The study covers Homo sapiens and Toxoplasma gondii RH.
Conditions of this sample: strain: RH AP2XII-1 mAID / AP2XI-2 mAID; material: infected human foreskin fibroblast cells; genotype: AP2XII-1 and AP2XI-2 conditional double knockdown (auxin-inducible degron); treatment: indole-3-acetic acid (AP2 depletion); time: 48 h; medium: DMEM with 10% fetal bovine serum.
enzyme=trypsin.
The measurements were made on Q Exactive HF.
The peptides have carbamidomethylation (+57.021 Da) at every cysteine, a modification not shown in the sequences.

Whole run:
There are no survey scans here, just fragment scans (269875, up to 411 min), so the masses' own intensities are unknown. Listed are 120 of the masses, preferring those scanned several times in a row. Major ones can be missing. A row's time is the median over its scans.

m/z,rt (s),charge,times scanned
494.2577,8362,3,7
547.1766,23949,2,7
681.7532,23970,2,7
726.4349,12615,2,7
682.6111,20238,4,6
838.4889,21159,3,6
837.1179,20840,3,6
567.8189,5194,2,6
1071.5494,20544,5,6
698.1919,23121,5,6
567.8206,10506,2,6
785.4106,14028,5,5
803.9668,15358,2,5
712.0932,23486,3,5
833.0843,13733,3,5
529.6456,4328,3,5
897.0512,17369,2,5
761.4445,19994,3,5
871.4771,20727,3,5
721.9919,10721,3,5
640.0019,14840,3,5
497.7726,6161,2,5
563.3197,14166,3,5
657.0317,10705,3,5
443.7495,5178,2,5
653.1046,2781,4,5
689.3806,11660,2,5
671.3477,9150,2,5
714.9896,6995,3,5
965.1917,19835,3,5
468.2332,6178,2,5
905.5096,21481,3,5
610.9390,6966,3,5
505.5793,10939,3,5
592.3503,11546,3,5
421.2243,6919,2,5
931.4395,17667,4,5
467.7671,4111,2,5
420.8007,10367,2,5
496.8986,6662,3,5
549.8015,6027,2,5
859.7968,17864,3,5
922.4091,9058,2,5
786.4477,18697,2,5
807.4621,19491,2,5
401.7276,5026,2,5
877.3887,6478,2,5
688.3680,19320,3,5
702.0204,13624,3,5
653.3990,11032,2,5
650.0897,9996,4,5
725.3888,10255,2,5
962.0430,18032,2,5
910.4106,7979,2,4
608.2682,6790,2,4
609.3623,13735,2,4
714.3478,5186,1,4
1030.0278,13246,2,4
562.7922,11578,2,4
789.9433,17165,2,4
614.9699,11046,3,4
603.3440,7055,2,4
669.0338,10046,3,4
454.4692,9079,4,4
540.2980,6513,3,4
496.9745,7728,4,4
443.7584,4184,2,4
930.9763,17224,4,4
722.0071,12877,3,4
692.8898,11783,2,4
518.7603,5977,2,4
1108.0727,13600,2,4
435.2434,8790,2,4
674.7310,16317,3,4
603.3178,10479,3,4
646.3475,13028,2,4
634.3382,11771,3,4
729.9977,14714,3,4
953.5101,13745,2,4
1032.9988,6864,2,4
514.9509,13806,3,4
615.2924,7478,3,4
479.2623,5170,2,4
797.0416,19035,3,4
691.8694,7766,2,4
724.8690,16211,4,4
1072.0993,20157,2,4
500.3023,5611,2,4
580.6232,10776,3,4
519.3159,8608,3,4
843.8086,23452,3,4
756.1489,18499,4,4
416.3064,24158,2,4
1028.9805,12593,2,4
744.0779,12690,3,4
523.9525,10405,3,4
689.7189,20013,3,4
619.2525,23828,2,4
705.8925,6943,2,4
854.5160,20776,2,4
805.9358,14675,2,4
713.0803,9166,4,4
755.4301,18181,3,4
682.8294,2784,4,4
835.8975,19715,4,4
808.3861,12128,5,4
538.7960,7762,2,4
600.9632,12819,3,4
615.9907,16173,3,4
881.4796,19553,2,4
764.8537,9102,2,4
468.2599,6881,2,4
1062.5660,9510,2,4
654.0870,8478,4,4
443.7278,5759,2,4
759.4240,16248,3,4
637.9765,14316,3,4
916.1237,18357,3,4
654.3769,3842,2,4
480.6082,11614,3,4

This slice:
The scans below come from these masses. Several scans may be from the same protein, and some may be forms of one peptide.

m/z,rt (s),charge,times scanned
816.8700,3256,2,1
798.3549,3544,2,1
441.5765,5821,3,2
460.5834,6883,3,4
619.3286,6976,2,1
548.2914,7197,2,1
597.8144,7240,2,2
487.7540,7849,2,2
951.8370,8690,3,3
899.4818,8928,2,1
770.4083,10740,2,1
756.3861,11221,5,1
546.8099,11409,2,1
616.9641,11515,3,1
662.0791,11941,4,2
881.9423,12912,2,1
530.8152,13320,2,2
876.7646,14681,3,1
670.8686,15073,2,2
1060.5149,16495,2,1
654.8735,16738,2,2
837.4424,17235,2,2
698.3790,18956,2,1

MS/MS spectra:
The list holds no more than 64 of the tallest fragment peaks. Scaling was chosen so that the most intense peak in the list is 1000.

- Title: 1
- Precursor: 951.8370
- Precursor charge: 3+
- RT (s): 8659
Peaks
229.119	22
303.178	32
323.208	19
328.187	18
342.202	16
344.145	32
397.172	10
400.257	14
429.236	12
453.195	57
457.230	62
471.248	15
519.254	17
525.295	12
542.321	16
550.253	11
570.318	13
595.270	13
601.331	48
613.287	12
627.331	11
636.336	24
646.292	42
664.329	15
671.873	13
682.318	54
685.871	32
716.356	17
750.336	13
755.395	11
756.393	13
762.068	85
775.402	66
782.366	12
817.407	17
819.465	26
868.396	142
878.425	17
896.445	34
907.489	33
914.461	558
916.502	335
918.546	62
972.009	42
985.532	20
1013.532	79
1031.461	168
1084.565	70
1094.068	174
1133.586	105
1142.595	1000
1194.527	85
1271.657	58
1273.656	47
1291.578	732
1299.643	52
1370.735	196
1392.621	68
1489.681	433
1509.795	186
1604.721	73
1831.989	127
Best match: IDVELPPEEPPKPLSQAVPTDNSGPVK
Estimated confidence: 0.99
Source protein: protein disulfide-isomerase (BN1205_035910, A0A0F7UTV2, Toxoplasma gondii)
Identified fragments:
1142.595,y22^2
914.461,y9
916.502,y18^2
1509.795,y15
1094.068,y21^2
1831.989,y18
1133.586,y22-H2O^2
1013.532,y10
1084.565,y11
457.230,b4
453.195,int(PPEE)
1299.643,y13
601.331,y6
972.009,y19-H2O^2
896.445,y9-H2O
907.489,y18-H2O^2
344.145,int(DVE)
229.119,b2
323.208,int(PPK)
328.187,b3
817.407,y8
716.356,y7
342.202,int(VEL)
542.321,a5
400.257,y4
570.318,b5
429.236,a4
550.253,int(PPEEP)
755.395,y15^2

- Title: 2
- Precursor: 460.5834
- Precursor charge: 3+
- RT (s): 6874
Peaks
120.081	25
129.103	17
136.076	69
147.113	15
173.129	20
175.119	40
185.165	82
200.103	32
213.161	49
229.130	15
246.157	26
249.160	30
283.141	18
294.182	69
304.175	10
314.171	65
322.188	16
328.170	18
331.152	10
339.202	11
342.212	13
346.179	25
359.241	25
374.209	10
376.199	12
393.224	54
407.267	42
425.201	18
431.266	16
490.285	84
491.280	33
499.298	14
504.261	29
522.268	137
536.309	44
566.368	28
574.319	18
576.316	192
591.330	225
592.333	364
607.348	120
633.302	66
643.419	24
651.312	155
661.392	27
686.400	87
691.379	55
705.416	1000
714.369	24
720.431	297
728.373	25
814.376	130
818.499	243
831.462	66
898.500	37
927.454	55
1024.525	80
Best match: NLKPLYEEFAR
Estimated confidence: 0.99
Source protein: protein disulfide-isomerase (BN1205_035910, A0A0F7UTV2, Toxoplasma gondii)
Identified fragments:
651.312,y5
522.268,y4
814.376,y6
136.076,imm(Y)
633.302,y5-H2O
927.454,y7
393.224,y3
175.119,y1
504.261,y4-H2O
566.368,b5
246.157,y2
120.081,imm(F)
229.130,y2-NH3
376.199,y3-NH3
339.202,b3-NH3
374.209,int(PLY)

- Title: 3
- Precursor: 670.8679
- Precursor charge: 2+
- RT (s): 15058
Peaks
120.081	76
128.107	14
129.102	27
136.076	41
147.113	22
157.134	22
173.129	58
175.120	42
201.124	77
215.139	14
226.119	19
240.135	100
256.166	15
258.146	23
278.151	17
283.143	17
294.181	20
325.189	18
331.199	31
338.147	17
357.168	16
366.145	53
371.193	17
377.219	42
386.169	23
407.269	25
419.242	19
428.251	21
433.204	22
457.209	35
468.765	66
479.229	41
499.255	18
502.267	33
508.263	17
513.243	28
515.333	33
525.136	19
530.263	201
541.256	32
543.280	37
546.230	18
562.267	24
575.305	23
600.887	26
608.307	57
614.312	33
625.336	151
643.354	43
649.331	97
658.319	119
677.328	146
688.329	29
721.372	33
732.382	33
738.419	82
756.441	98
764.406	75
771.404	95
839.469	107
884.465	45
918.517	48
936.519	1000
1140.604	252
Best match: VTGFPTIW(diox)FIK
Estimated confidence: 0.90
Source protein: protein disulfide-isomerase (BN1205_035910, A0A0F7UTV2, Toxoplasma gondii)
Identified fragments:
936.519,y7
1140.604,y9
530.263,int(PTIW(diox))
625.336,y4
677.328,int(PTIW(diox)F)
839.469,y6
240.135,b3-H2O
738.419,y5
201.124,b2
120.081,imm(F)
468.765,y7^2
173.129,a2
608.307,y4-NH3
366.145,int(W(diox)F)
918.517,y7-H2O
479.229,int(IW(diox)F)
502.267,b5
129.102,y1-H2O
407.269,y3
258.146,b3
147.113,y1
215.139,int(TI)

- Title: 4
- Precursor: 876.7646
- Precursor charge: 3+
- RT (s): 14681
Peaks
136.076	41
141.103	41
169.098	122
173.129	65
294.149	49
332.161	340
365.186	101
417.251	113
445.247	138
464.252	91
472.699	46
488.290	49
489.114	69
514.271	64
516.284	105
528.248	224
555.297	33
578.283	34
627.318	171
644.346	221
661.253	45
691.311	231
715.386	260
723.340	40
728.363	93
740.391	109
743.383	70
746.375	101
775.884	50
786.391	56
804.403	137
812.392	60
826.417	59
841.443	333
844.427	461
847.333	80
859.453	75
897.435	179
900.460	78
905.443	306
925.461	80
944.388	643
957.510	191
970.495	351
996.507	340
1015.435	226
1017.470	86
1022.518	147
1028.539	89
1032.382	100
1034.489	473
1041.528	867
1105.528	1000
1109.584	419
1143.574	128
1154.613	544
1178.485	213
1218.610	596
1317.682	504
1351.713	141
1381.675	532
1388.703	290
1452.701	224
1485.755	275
Best match: (pyro)-QVLQSDKDVLLEVYAPWCGHCK
Estimated confidence: 0.90
Source protein: protein disulfide-isomerase (BN1205_035910, A0A0F7UTV2, Toxoplasma gondii)
Identified fragments:
944.388,y7
1109.584,b10
996.507,b9
1015.435,y8
1178.485,y9
897.435,b8
1351.713,b12
847.333,y6
472.699,y7^2
661.253,y5
136.076,imm(Y)
555.297,b10^2
Likely also present: SIPAYLAETLYYAM(ox)K [z=2] - y2 294.149, y3 365.186, y4 528.248, y5 691.311, y6 804.403, y7 905.443, y8 1034.489, y9 1105.528, y10 1218.610, y11 1381.675, y12 1452.701

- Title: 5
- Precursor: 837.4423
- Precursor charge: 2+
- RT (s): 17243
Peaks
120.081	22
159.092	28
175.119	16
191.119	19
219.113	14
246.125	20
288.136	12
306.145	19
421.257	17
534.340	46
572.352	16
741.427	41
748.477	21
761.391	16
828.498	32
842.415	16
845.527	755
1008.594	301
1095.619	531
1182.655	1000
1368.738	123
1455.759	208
Best match: AFSWSSYPTILFVR
Estimated confidence: 0.99
Source protein: protein disulfide-isomerase (BN1205_035910, A0A0F7UTV2, Toxoplasma gondii)
Identified fragments:
1182.655,y10
845.527,y7
1095.619,y9
1008.594,y8
1455.759,y12
1368.738,y11
534.340,y4
828.498,y7-NH3
159.092,imm(W)
120.081,imm(F)
748.477,y6
306.145,b3
191.119,a2
421.257,y3
175.119,y1
219.113,b2
288.136,b3-H2O

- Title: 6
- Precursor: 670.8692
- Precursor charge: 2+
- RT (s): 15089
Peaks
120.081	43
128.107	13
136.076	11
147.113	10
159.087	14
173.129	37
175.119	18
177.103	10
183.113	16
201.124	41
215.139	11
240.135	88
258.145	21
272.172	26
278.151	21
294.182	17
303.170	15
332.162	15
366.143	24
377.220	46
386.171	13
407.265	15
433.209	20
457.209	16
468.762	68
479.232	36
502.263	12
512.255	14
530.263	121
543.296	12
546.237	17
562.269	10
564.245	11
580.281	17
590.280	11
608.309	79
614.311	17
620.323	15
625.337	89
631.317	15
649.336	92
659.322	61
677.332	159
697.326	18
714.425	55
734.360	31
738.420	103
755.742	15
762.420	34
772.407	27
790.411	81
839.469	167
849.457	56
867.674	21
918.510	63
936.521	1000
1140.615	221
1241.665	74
The same precursor as scan 3. Shared peaks include scan 3's y1, y3, y4, y5, y6, y7, y7^2 and y9.
Best match: VTGFPTIW(diox)FIK
Estimated confidence: 0.90
Source protein: protein disulfide-isomerase (BN1205_035910, A0A0F7UTV2, Toxoplasma gondii)
Identified fragments:
936.521,y7
1140.615,y9
839.469,y6
677.332,int(PTIW(diox)F)
530.263,int(PTIW(diox))
738.420,y5
625.337,y4
240.135,b3-H2O
790.411,int(PTIW(diox)FI)
608.309,y4-NH3
1241.665,y10
468.762,y7^2
918.510,y7-H2O
120.081,imm(F)
201.124,b2
173.129,a2
479.232,int(IW(diox)F)
366.143,int(W(diox)F)
258.145,b3
433.209,int(TIW(diox))
580.281,int(TIW(diox)F)
183.113,b2-H2O
332.162,int(IW(diox))
407.265,y3
502.263,b5
215.139,int(TI)
147.113,y1

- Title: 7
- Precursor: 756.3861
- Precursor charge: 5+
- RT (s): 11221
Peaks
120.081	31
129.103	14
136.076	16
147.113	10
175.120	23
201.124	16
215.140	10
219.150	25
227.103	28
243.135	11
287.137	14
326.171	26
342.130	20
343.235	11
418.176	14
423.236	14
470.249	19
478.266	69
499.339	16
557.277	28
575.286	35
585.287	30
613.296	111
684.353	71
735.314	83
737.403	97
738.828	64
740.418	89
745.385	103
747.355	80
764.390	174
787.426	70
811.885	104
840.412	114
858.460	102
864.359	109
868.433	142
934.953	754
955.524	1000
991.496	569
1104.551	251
Best match: FVSNHVAGEFRPSVPEDLPEVMSQAVPADNSKPVK
Estimated confidence: 0.90
Source protein: protein disulfide-isomerase (BN1205_035910, A0A0F7UTV2, Toxoplasma gondii)
Identified fragments:
955.524,y9
934.953,b17^2
991.496,b18^2
1104.551,b20^2
764.390,b14^2
868.433,b16-H2O^2
613.296,int(PADNSK)
858.460,y8
684.353,b6
787.426,y7
478.266,y9^2
120.081,imm(F)
585.287,b5
227.103,int(PE)
326.171,int(VPE)
219.150,a2
342.130,int(PED)
418.176,int(MSQA)
287.137,int(SQA)
129.103,y1-H2O
343.235,y3
147.113,y1

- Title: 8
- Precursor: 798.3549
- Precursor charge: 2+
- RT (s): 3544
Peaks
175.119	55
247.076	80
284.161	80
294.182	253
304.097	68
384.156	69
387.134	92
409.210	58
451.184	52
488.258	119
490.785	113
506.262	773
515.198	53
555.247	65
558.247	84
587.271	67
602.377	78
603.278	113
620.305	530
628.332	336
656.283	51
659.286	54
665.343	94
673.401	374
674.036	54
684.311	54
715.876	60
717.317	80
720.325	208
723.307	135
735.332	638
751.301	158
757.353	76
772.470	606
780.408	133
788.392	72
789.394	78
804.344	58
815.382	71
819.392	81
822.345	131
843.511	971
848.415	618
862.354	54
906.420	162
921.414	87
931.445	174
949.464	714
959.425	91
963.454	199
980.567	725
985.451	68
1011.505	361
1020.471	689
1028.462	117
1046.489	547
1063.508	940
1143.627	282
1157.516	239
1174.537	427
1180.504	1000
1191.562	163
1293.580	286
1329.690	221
Best match: MDGTQNTLDNPDFK
Estimated confidence: 0.99
Source protein: protein disulfide-isomerase (BN1205_035910, A0A0F7UTV2, Toxoplasma gondii)
Identified fragments:
1063.508,y9
506.262,y4
949.464,y8
735.332,y6
848.415,y7
1046.489,y9-NH3
620.305,y5
1174.537,y10-NH3
294.182,y2
931.445,y8-H2O
1191.562,y10
603.278,y5-NH3
387.134,b4-H2O
247.076,b2
717.317,y6-H2O
304.097,b3
409.210,y3
515.198,b5-H2O
Likely also present: YTGEYHAVAISGAVR [z=2] - y1 175.119, b4 451.184, y7 673.401, b6 751.301, y8 772.470, b7 822.345, y9 843.511, b8 921.414, y10 980.567, y11 1143.627, y13 1329.690

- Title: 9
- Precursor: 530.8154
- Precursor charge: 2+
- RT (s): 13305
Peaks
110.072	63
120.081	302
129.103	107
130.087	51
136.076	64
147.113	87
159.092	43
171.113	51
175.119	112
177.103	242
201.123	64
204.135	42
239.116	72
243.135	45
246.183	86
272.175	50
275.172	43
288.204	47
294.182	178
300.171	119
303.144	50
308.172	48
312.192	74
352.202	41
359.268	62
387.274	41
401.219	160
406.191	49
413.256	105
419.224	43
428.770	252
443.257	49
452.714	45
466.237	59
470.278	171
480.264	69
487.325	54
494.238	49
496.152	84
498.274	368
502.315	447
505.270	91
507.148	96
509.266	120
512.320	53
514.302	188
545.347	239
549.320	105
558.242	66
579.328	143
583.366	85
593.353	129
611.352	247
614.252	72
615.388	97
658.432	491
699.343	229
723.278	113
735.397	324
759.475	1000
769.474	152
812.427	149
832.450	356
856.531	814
Best match: GFPTIWLVK
Estimated confidence: 0.99
Source protein: protein disulfide-isomerase (BN1205_035910, A0A0F7UTV2, Toxoplasma gondii)
Identified fragments:
759.475,y6
856.531,y7
658.432,y5
498.274,b5-H2O
120.081,imm(F)
428.770,y7^2
177.103,a2
545.347,y4
514.302,int(TIWL)
294.182,int(PTI-H2O)
401.219,int(TIW)
300.171,int(IW)
129.103,y1-H2O
413.256,int(IWL)
147.113,y1
246.183,y2
312.192,int(PTI)
359.268,y3
130.087,y1-NH3
272.175,int(IW-CO)
159.092,imm(W)

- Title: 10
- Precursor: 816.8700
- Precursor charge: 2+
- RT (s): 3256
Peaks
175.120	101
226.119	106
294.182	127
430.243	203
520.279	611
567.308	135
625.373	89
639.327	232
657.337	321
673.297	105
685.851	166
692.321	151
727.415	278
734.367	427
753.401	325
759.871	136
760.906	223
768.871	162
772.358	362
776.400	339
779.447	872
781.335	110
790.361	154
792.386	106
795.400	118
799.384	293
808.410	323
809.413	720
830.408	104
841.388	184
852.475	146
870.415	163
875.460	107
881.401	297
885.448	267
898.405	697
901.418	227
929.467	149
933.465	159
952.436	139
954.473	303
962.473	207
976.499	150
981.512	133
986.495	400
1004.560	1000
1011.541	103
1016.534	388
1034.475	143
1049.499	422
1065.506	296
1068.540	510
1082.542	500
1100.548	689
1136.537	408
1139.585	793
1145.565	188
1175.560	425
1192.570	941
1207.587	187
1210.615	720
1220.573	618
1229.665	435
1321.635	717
Best match: MDGTQNTIDHPEFK
Estimated confidence: 0.99
Source protein: protein disulfide-isomerase (BN1205_035910, A0A0F7UTV2, Toxoplasma gondii)
Identified fragments:
1100.548,y9
520.279,y4
986.495,y8
772.358,y6
657.337,y5
885.448,y7
639.327,y5-H2O
294.182,y2

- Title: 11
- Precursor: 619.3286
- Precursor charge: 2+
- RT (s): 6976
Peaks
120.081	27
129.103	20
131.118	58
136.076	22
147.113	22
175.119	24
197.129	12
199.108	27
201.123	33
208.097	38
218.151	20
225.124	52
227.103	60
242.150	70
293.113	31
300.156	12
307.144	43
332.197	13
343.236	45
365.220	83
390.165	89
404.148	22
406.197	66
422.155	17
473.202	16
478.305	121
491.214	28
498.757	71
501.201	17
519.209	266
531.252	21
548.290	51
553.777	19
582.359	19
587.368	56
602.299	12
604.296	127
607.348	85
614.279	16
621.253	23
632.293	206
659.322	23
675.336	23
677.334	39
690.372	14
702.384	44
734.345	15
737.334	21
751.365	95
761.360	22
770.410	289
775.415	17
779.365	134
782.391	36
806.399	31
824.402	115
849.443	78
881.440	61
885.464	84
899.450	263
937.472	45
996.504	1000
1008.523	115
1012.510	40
Best match: LQPEYELFAK
Estimated confidence: 0.99
Source protein: protein disulfide-isomerase (BN1205_035910, A0A0F7UTV2, Toxoplasma gondii)
Identified fragments:
996.504,y8
770.410,y6
519.209,int(PEYE)
899.450,y7
632.293,int(PEYEL)
779.365,int(PEYELF)
478.305,y4
390.165,int(PEY)
607.348,y5
365.220,y3
498.757,y8^2
242.150,b2
406.197,int(YEL)
881.440,y7-H2O
227.103,int(PE)
225.124,b2-NH3
201.123,y2-NH3
293.113,int(EY)
120.081,imm(F)
199.108,int(PE-CO)
147.113,y1
404.148,int(EYE-H2O)
136.076,imm(Y)
129.103,y1-H2O
218.151,y2
553.777,y9-H2O^2
422.155,int(EYE)
614.279,b5-NH3
332.197,int(LFA)

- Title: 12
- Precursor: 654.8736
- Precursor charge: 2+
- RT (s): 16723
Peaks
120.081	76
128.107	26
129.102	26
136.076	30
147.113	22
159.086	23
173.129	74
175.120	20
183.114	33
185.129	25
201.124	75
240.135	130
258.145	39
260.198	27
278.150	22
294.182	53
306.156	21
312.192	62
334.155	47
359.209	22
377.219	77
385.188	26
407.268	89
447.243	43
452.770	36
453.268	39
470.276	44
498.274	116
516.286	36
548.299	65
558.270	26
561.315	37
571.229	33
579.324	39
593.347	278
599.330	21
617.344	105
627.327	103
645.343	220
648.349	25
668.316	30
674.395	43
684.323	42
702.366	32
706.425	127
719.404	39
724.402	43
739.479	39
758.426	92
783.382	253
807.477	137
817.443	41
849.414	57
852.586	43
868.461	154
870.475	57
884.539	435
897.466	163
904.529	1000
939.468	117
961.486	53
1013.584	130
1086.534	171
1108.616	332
Relative to scan 3, this peptide measures about 31.99 Da lighter. The peaks in common include that scan's b2, b3, y1 and y3. Moved by the same mass, divided by the ion's charge: scan 3's y4 to 593.347, y5 to 706.425, y6 to 807.477, y7 to 904.529, y7^2 to 452.770.
Best match: VTGFPTIWFIK
Estimated confidence: 0.99
Source protein: protein disulfide-isomerase (BN1205_035910, A0A0F7UTV2, Toxoplasma gondii)
Identified fragments:
904.529,y7
1108.616,y9
593.347,y4
645.343,int(PTIWF)
807.477,y6
240.135,b3-H2O
706.425,y5
498.274,int(PTIW)
758.426,int(PTIWFI)
407.268,y3
120.081,imm(F)
201.124,b2
173.129,a2
312.192,int(PTI)
294.182,int(PTI-H2O)
334.155,int(WF)
447.243,int(IWF)
258.145,b3
453.268,y7^2 13C
452.770,y7^2
183.114,b2-H2O
260.198,y2
129.102,y1-H2O
147.113,y1

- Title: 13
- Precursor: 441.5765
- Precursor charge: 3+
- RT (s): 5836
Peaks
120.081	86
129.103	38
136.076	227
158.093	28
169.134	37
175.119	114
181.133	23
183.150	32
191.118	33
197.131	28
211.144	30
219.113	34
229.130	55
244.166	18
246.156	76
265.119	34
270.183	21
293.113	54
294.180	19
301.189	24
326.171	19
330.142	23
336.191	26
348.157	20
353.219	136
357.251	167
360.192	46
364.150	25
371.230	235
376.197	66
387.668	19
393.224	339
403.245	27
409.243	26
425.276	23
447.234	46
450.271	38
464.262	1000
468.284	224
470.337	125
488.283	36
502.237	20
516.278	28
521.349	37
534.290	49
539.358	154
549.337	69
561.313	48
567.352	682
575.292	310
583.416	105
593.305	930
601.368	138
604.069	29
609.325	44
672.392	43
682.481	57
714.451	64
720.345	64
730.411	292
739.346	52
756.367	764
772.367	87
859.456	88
Best match: KLEPVYEAFAR
Estimated confidence: 0.99
Source protein: protein disulfide-isomerase (BN1205_035910, A0A0F7UTV2, Toxoplasma gondii)
Identified fragments:
464.262,y4
593.305,y5
756.367,y6
567.352,b5
393.224,y3
575.292,y5-H2O
730.411,b6
371.230,b3
136.076,imm(Y)
468.284,b4
539.358,a5
353.219,b3-H2O
175.119,y1
859.456,b7
120.081,imm(F)
246.156,y2
549.337,b5-H2O
376.197,y3-NH3
229.130,y2-NH3
293.113,int(YE)
739.346,y6-NH3
360.192,int(PVY)
447.234,y4-NH3
450.271,b4-H2O
169.134,int(PV-CO)
219.113,int(AF)
265.119,int(YE-CO)
191.118,int(AF-CO)
197.131,int(PV)
158.093,y1-NH3
364.150,int(YEA)
330.142,int(EAF-H2O)
348.157,int(EAF)
326.171,int(EPV)

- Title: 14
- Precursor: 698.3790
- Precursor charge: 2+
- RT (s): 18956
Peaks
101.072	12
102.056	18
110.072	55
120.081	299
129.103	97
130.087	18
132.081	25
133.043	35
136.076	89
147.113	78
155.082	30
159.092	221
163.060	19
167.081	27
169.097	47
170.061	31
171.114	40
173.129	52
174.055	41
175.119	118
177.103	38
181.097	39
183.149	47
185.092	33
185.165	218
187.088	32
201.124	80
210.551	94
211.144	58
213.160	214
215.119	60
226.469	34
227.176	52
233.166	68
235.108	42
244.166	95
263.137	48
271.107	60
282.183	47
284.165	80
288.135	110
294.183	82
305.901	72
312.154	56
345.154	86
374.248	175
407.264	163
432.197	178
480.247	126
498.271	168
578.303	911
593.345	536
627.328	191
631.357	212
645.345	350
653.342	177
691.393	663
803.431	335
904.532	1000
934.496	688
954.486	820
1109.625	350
Best match: WTGFPTIWFIK
Estimated confidence: 0.99
Source protein: protein disulfide-isomerase (BN1205_035910, A0A0F7UTV2, Toxoplasma gondii)
Identified fragments:
904.532,y7
593.345,y4
645.345,int(PTIWF)
120.081,imm(F)
159.092,imm(W)
498.271,int(PTIW)
407.264,y3
288.135,b2
129.103,y1-H2O
345.154,b3
147.113,y1
130.087,y1-NH3

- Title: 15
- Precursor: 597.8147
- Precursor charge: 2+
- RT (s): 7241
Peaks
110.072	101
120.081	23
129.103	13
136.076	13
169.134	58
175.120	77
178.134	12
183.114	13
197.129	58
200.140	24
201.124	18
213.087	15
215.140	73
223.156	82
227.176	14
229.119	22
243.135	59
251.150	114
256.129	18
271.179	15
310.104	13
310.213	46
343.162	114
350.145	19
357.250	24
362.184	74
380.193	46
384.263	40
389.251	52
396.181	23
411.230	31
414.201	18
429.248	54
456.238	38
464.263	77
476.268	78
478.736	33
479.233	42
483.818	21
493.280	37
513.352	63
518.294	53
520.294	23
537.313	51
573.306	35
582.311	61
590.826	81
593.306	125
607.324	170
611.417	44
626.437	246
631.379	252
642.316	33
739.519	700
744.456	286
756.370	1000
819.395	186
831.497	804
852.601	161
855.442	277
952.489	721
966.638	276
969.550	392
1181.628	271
Relative to scan 13, this peptide measures about 128.09 Da lighter. The peaks in common include scan 13's y1, y4, y5 and y6. Shifted by that mass: scan 13's b3 to 243.135 (b2 here).
Best match: LEPVYEAFAR
Estimated confidence: 0.99
Source protein: protein disulfide-isomerase (BN1205_035910, A0A0F7UTV2, Toxoplasma gondii)
Identified fragments:
756.370,y6
952.489,y8
855.442,y7
593.306,y5
175.120,y1
464.263,y4
215.140,a2
243.135,b2
120.081,imm(F)
136.076,imm(Y)
Likely also present: HLEINPDHSIIETLR [z=3] - b2 251.150, b3 380.193, y3 389.251, b4 493.280, y4 518.294, b5 607.324, y5 631.379, y7 831.497

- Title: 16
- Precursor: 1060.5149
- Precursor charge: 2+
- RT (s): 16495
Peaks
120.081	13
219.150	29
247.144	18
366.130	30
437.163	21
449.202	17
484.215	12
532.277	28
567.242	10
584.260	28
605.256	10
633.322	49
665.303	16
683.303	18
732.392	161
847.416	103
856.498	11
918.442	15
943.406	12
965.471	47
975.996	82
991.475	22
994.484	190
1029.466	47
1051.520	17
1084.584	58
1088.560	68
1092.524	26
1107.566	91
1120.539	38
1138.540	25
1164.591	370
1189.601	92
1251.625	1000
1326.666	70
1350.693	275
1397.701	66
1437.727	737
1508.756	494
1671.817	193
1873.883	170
Best match: FVSDYASVSGLFDVTRDEL
Estimated confidence: 0.99
Source protein: protein disulfide-isomerase (BN1205_035910, A0A0F7UTV2, Toxoplasma gondii)
Identified fragments:
1251.625,y11
1437.727,y13
1508.756,y14
1164.591,y10
1350.693,y12
1671.817,y15
994.484,y8
1873.883,y17
732.392,y6
847.416,y7
1107.566,y9
633.322,y5
366.130,int(SDY)
219.150,a2
532.277,y4
437.163,int(SDYA)
683.303,b6
247.144,b2
449.202,b4
1051.520,precursor-H2O^2
665.303,b6-H2O
120.081,imm(F)

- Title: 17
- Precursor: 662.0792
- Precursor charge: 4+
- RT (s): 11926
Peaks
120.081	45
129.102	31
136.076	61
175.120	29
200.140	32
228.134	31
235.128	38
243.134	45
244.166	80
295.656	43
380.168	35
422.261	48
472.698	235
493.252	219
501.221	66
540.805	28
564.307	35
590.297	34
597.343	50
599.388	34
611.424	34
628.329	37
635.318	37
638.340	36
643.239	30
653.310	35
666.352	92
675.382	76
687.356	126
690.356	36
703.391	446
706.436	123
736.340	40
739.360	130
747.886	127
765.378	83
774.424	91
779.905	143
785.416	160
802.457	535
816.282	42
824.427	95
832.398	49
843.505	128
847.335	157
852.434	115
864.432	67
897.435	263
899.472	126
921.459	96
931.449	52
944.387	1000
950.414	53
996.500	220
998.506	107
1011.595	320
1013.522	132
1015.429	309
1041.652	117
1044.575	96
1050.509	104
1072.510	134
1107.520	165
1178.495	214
Relative to scan 4, the neutral mass is about 17.02 Da heavier. Recurring here: scan 4's y6, y7, y7^2, y8 and y9. Shifted by that mass: scan 4's b9 to 1013.522.
Best match: QVLQSDKDVLLEVYAPWCGHCK
Estimated confidence: 0.90
Source protein: protein disulfide-isomerase (BN1205_035910, A0A0F7UTV2, Toxoplasma gondii)
Identified fragments:
944.387,y7
1015.429,y8
897.435,b8-NH3
472.698,y7^2
996.500,b9-NH3
1178.495,y9
847.335,y6
1013.522,b9
501.221,y4
136.076,imm(Y)
200.140,a2
129.102,y1-H2O
228.134,b2

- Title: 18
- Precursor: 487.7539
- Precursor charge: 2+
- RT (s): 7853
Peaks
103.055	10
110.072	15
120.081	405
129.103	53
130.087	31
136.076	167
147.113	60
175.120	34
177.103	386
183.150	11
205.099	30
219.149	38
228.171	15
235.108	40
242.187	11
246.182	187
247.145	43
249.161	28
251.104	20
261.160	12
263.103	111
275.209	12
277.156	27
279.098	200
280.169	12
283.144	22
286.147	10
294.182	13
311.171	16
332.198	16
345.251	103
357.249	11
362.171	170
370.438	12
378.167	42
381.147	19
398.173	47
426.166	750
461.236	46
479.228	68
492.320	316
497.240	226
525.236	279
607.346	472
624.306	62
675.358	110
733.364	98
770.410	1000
Best match: GFYDFVVK
Estimated confidence: 0.99
Source protein: protein disulfide-isomerase (BN1205_035910, A0A0F7UTV2, Toxoplasma gondii)
Identified fragments:
770.410,y6
426.166,int(FYD)
607.346,y5
120.081,imm(F)
177.103,a2
492.320,y4
525.236,int(YDFV)
279.098,int(YD)
246.182,y2
362.171,int(DFV)
136.076,imm(Y)
263.103,int(DF)
345.251,y3
147.113,y1
129.103,y1-H2O
247.145,int(FV)
235.108,int(DF-CO)
219.149,int(FV-CO)
130.087,y1-NH3
205.099,b2
251.104,int(YD-CO)
228.171,y2-H2O

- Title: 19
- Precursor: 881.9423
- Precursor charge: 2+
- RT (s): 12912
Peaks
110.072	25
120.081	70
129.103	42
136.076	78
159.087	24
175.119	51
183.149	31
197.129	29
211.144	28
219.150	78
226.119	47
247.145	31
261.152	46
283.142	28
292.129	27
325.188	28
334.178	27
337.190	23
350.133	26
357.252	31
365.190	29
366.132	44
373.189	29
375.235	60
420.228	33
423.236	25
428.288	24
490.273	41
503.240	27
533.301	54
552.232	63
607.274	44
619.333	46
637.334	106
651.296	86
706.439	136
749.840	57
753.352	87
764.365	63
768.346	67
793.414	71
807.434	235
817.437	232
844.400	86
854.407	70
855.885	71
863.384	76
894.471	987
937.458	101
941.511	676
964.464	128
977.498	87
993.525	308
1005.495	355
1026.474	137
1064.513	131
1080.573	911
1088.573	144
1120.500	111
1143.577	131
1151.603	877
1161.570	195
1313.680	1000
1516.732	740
Compared with scan 16, the neutral mass is about 357.15 Da lighter. Shared peaks include scan 16's b2. Shifted by that mass: scan 16's y8 to 637.334 (y5 here), y10 to 807.434 (y7 here), y11 to 894.471 (y8 here), y12 to 993.525 (y9 here), y13 to 1080.573 (y10 here).
Best match: FVSDYASVSGLFDVTR
Estimated confidence: 0.99
Source protein: protein disulfide-isomerase (BN1205_035910, A0A0F7UTV2, Toxoplasma gondii)
Identified fragments:
894.471,y8
1080.573,y10
1151.603,y11
1516.732,y14
993.525,y9
807.434,y7
637.334,y5
219.150,a2
136.076,imm(Y)
120.081,imm(F)
375.235,y3
175.119,y1
366.132,int(SDY)
247.145,b2
334.178,b3
350.133,int(DYA)

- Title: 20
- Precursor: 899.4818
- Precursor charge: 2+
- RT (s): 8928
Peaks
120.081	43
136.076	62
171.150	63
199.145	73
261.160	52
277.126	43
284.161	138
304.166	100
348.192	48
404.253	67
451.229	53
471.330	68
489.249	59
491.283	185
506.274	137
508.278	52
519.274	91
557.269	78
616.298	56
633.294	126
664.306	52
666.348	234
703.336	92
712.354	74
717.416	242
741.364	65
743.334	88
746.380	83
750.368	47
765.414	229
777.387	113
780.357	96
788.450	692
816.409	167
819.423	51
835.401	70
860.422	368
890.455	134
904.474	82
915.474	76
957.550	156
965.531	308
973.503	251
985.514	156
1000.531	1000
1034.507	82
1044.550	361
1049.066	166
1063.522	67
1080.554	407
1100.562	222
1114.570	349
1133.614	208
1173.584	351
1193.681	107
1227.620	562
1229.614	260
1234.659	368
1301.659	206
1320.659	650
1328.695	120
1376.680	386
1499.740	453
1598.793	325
Best match: VVVGNTFDSIVFDKEK via the M+1 peak
Estimated confidence: 0.99
Source protein: protein disulfide-isomerase (BN1205_035910, A0A0F7UTV2, Toxoplasma gondii)
Identified fragments:
1227.620,y10
1499.740,y13
1080.554,y9
1376.680,b13-NH3
1114.570,b11-NH3
1598.793,y14
965.531,y8
666.348,y5
765.414,y6
890.455,precursor-NH3^2
1328.695,y11
519.274,y4
199.145,b2
404.253,y3
1063.522,y9-NH3
741.364,y13-H2O^2
171.150,a2
750.368,y13^2
120.081,imm(F)

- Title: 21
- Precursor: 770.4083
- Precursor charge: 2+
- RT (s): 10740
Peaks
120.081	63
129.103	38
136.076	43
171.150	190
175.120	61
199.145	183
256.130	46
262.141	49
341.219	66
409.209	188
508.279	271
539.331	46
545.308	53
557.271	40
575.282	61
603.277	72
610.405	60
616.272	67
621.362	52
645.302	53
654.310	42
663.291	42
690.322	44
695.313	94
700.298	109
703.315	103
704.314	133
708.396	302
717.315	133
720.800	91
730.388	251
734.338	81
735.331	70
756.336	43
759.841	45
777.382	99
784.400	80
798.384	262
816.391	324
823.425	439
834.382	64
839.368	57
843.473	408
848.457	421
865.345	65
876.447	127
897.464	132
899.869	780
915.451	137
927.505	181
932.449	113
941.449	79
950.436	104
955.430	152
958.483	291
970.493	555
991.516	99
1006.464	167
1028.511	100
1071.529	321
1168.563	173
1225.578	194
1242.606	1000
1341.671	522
Best match: VVVGNTFDSIVFDK
Estimated confidence: 0.99
Source protein: protein disulfide-isomerase (BN1205_035910, A0A0F7UTV2, Toxoplasma gondii)
Identified fragments:
1242.606,y11
970.493,y8
1341.671,y12
823.425,y7
1071.529,y9
708.396,y6
508.279,y4
1225.578,y11-NH3
171.150,a2
409.209,y3
199.145,b2
1168.563,y10-NH3
120.081,imm(F)
621.362,y5
262.141,y2
129.103,y1-H2O

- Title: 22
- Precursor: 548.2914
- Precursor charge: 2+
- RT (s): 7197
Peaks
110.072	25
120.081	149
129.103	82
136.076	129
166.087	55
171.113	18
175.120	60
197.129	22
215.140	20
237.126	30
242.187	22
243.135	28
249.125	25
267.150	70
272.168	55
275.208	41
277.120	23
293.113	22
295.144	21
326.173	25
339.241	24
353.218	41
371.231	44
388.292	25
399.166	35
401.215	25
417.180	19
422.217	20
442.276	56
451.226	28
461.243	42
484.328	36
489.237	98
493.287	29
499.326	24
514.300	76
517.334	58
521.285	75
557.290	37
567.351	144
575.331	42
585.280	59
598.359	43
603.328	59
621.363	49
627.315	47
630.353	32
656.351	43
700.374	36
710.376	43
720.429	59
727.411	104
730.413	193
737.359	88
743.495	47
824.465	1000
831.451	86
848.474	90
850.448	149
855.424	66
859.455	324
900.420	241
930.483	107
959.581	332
Relative to scan 13, the neutral mass is about 227.14 Da lighter. Recurring here: that scan's b3, b5, b6 and b7. Moved by the same mass: scan 13's y3 to 166.087 (y1 here), y4 to 237.126 (y2 here).
Best match: KLEPVYEAF
Estimated confidence: 0.99
Source protein: protein disulfide-isomerase (BN1205_035910, A0A0F7UTV2, Toxoplasma gondii)
Identified fragments:
859.455,b7
730.413,b6
120.081,imm(F)
567.351,b5
136.076,imm(Y)
930.483,b8
489.237,int(EPVY)
166.087,y1
371.231,b3
353.218,b3-H2O
237.126,y2
326.173,int(EPV)
242.187,b2

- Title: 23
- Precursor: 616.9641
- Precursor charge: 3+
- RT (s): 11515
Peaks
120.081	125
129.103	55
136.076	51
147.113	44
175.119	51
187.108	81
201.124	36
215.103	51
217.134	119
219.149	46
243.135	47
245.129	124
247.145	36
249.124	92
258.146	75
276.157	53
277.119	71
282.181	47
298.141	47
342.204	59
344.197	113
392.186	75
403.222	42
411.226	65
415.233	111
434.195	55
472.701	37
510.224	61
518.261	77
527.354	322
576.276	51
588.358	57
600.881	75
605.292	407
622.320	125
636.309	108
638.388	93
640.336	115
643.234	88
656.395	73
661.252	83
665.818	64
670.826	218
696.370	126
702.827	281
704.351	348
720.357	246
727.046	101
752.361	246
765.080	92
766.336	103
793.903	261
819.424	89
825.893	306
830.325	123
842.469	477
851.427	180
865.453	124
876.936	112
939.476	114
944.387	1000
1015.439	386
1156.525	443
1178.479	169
Best match: DVLLEVYAPWCGHCK via the M+2 peak
Estimated confidence: 0.75
Source protein: protein disulfide-isomerase (BN1205_035910, A0A0F7UTV2, Toxoplasma gondii), if the peptide is right
Identified fragments:
944.387,y7
1015.439,y8
1178.479,y9
661.252,y5
187.108,a2
342.204,int(LEV)
129.103,y1-H2O
136.076,imm(Y)
215.103,b2
147.113,y1
472.701,y7^2

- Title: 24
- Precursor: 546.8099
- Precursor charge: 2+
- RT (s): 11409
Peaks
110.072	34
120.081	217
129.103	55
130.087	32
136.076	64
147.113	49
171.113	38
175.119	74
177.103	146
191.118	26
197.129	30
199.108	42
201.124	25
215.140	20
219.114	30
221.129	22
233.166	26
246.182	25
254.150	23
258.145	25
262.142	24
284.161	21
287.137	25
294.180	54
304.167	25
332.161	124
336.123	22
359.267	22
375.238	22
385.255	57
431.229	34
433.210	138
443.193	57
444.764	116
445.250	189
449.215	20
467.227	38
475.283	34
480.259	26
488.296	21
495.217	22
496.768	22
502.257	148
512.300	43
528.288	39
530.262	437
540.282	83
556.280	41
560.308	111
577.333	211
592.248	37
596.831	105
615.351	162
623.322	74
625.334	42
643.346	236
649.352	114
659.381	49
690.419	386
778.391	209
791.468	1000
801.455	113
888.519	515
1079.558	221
Compared with scan 9, the neutral mass is about 31.99 Da heavier. Recurring here: that scan's y1, y2 and y3. Shifted by that mass, divided by the ion's charge: scan 9's y4 to 577.333, y5 to 690.419, y6 to 791.468, y7 to 888.519, y7^2 to 444.764.
Best match: GFPTIW(diox)LVK
Estimated confidence: 0.90
Source protein: protein disulfide-isomerase (BN1205_035910, A0A0F7UTV2, Toxoplasma gondii)
Identified fragments:
791.468,y6
888.519,y7
530.262,int(PTIW(diox))
690.419,y5
643.346,int(PTIW(diox)L)
120.081,imm(F)
577.333,y4
177.103,a2
433.210,int(TIW(diox))
332.161,int(IW(diox))
444.764,y7^2
560.308,y4-NH3
129.103,y1-H2O
147.113,y1
199.108,int(PT)
171.113,int(PT-CO)
431.229,int(W(diox)LV)
130.087,y1-NH3
197.129,int(TI-H2O)
246.182,y2
304.167,int(IW(diox)-CO)
359.267,y3
215.140,int(TI)

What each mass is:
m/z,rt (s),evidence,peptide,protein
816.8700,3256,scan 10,MDGTQNTIDHPEFK,protein disulfide-isomerase (A0A0F7UTV2)
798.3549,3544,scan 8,MDGTQNTLDNPDFK,protein disulfide-isomerase (A0A0F7UTV2)
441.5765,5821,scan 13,KLEPVYEAFAR,protein disulfide-isomerase (A0A0F7UTV2)
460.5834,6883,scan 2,NLKPLYEEFAR,protein disulfide-isomerase (A0A0F7UTV2)
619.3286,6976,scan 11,LQPEYELFAK,protein disulfide-isomerase (A0A0F7UTV2)
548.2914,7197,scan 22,KLEPVYEAF,protein disulfide-isomerase (A0A0F7UTV2)
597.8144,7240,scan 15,LEPVYEAFAR,protein disulfide-isomerase (A0A0F7UTV2)
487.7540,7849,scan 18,GFYDFVVK,protein disulfide-isomerase (A0A0F7UTV2)
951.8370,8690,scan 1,IDVELPPEEPPKPLSQAVPTDNSGPVK,protein disulfide-isomerase (A0A0F7UTV2)
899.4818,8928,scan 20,VVVGNTFDSIVFDKEK via the M+1 peak,protein disulfide-isomerase (A0A0F7UTV2)
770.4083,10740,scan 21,VVVGNTFDSIVFDK,protein disulfide-isomerase (A0A0F7UTV2)
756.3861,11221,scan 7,FVSNHVAGEFRPSVPEDLPEVMSQAVPADNSKPVK,protein disulfide-isomerase (A0A0F7UTV2)
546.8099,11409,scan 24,GFPTIW(diox)LVK,protein disulfide-isomerase (A0A0F7UTV2)
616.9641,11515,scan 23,DVLLEVYAPWCGHCK via the M+2 peak (uncertain),"protein disulfide-isomerase (A0A0F7UTV2), if the peptide is right"
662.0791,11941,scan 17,QVLQSDKDVLLEVYAPWCGHCK,protein disulfide-isomerase (A0A0F7UTV2)
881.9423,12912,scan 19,FVSDYASVSGLFDVTR,protein disulfide-isomerase (A0A0F7UTV2)
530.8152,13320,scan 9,GFPTIWLVK,protein disulfide-isomerase (A0A0F7UTV2)
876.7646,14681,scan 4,(pyro)-QVLQSDKDVLLEVYAPWCGHCK,protein disulfide-isomerase (A0A0F7UTV2)
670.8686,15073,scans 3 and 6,VTGFPTIW(diox)FIK,protein disulfide-isomerase (A0A0F7UTV2)
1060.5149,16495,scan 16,FVSDYASVSGLFDVTRDEL,protein disulfide-isomerase (A0A0F7UTV2)
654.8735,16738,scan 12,VTGFPTIWFIK,protein disulfide-isomerase (A0A0F7UTV2)
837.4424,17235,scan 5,AFSWSSYPTILFVR,protein disulfide-isomerase (A0A0F7UTV2)
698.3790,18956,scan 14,WTGFPTIWFIK,protein disulfide-isomerase (A0A0F7UTV2)

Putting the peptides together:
- Scans 1, 2, 3, 4, 5, 6, 7, 8, 9, 10, 11, 12, 13, 14, 15, 16, 17, 18, 19, 20, 21, 22 and 24: 19 peptides of protein disulfide-isomerase (BN1205_035910, A0A0F7UTV2, Toxoplasma gondii). These scans cover residues 673-723, 739-749, 777-790, 807-814, 872-881, 912-922, 952-978, 988-1020, 1037-1061, 1315-1328, 1331-1339 and 1360-1378 of its 1378 residues. Scan 23 may belong here too.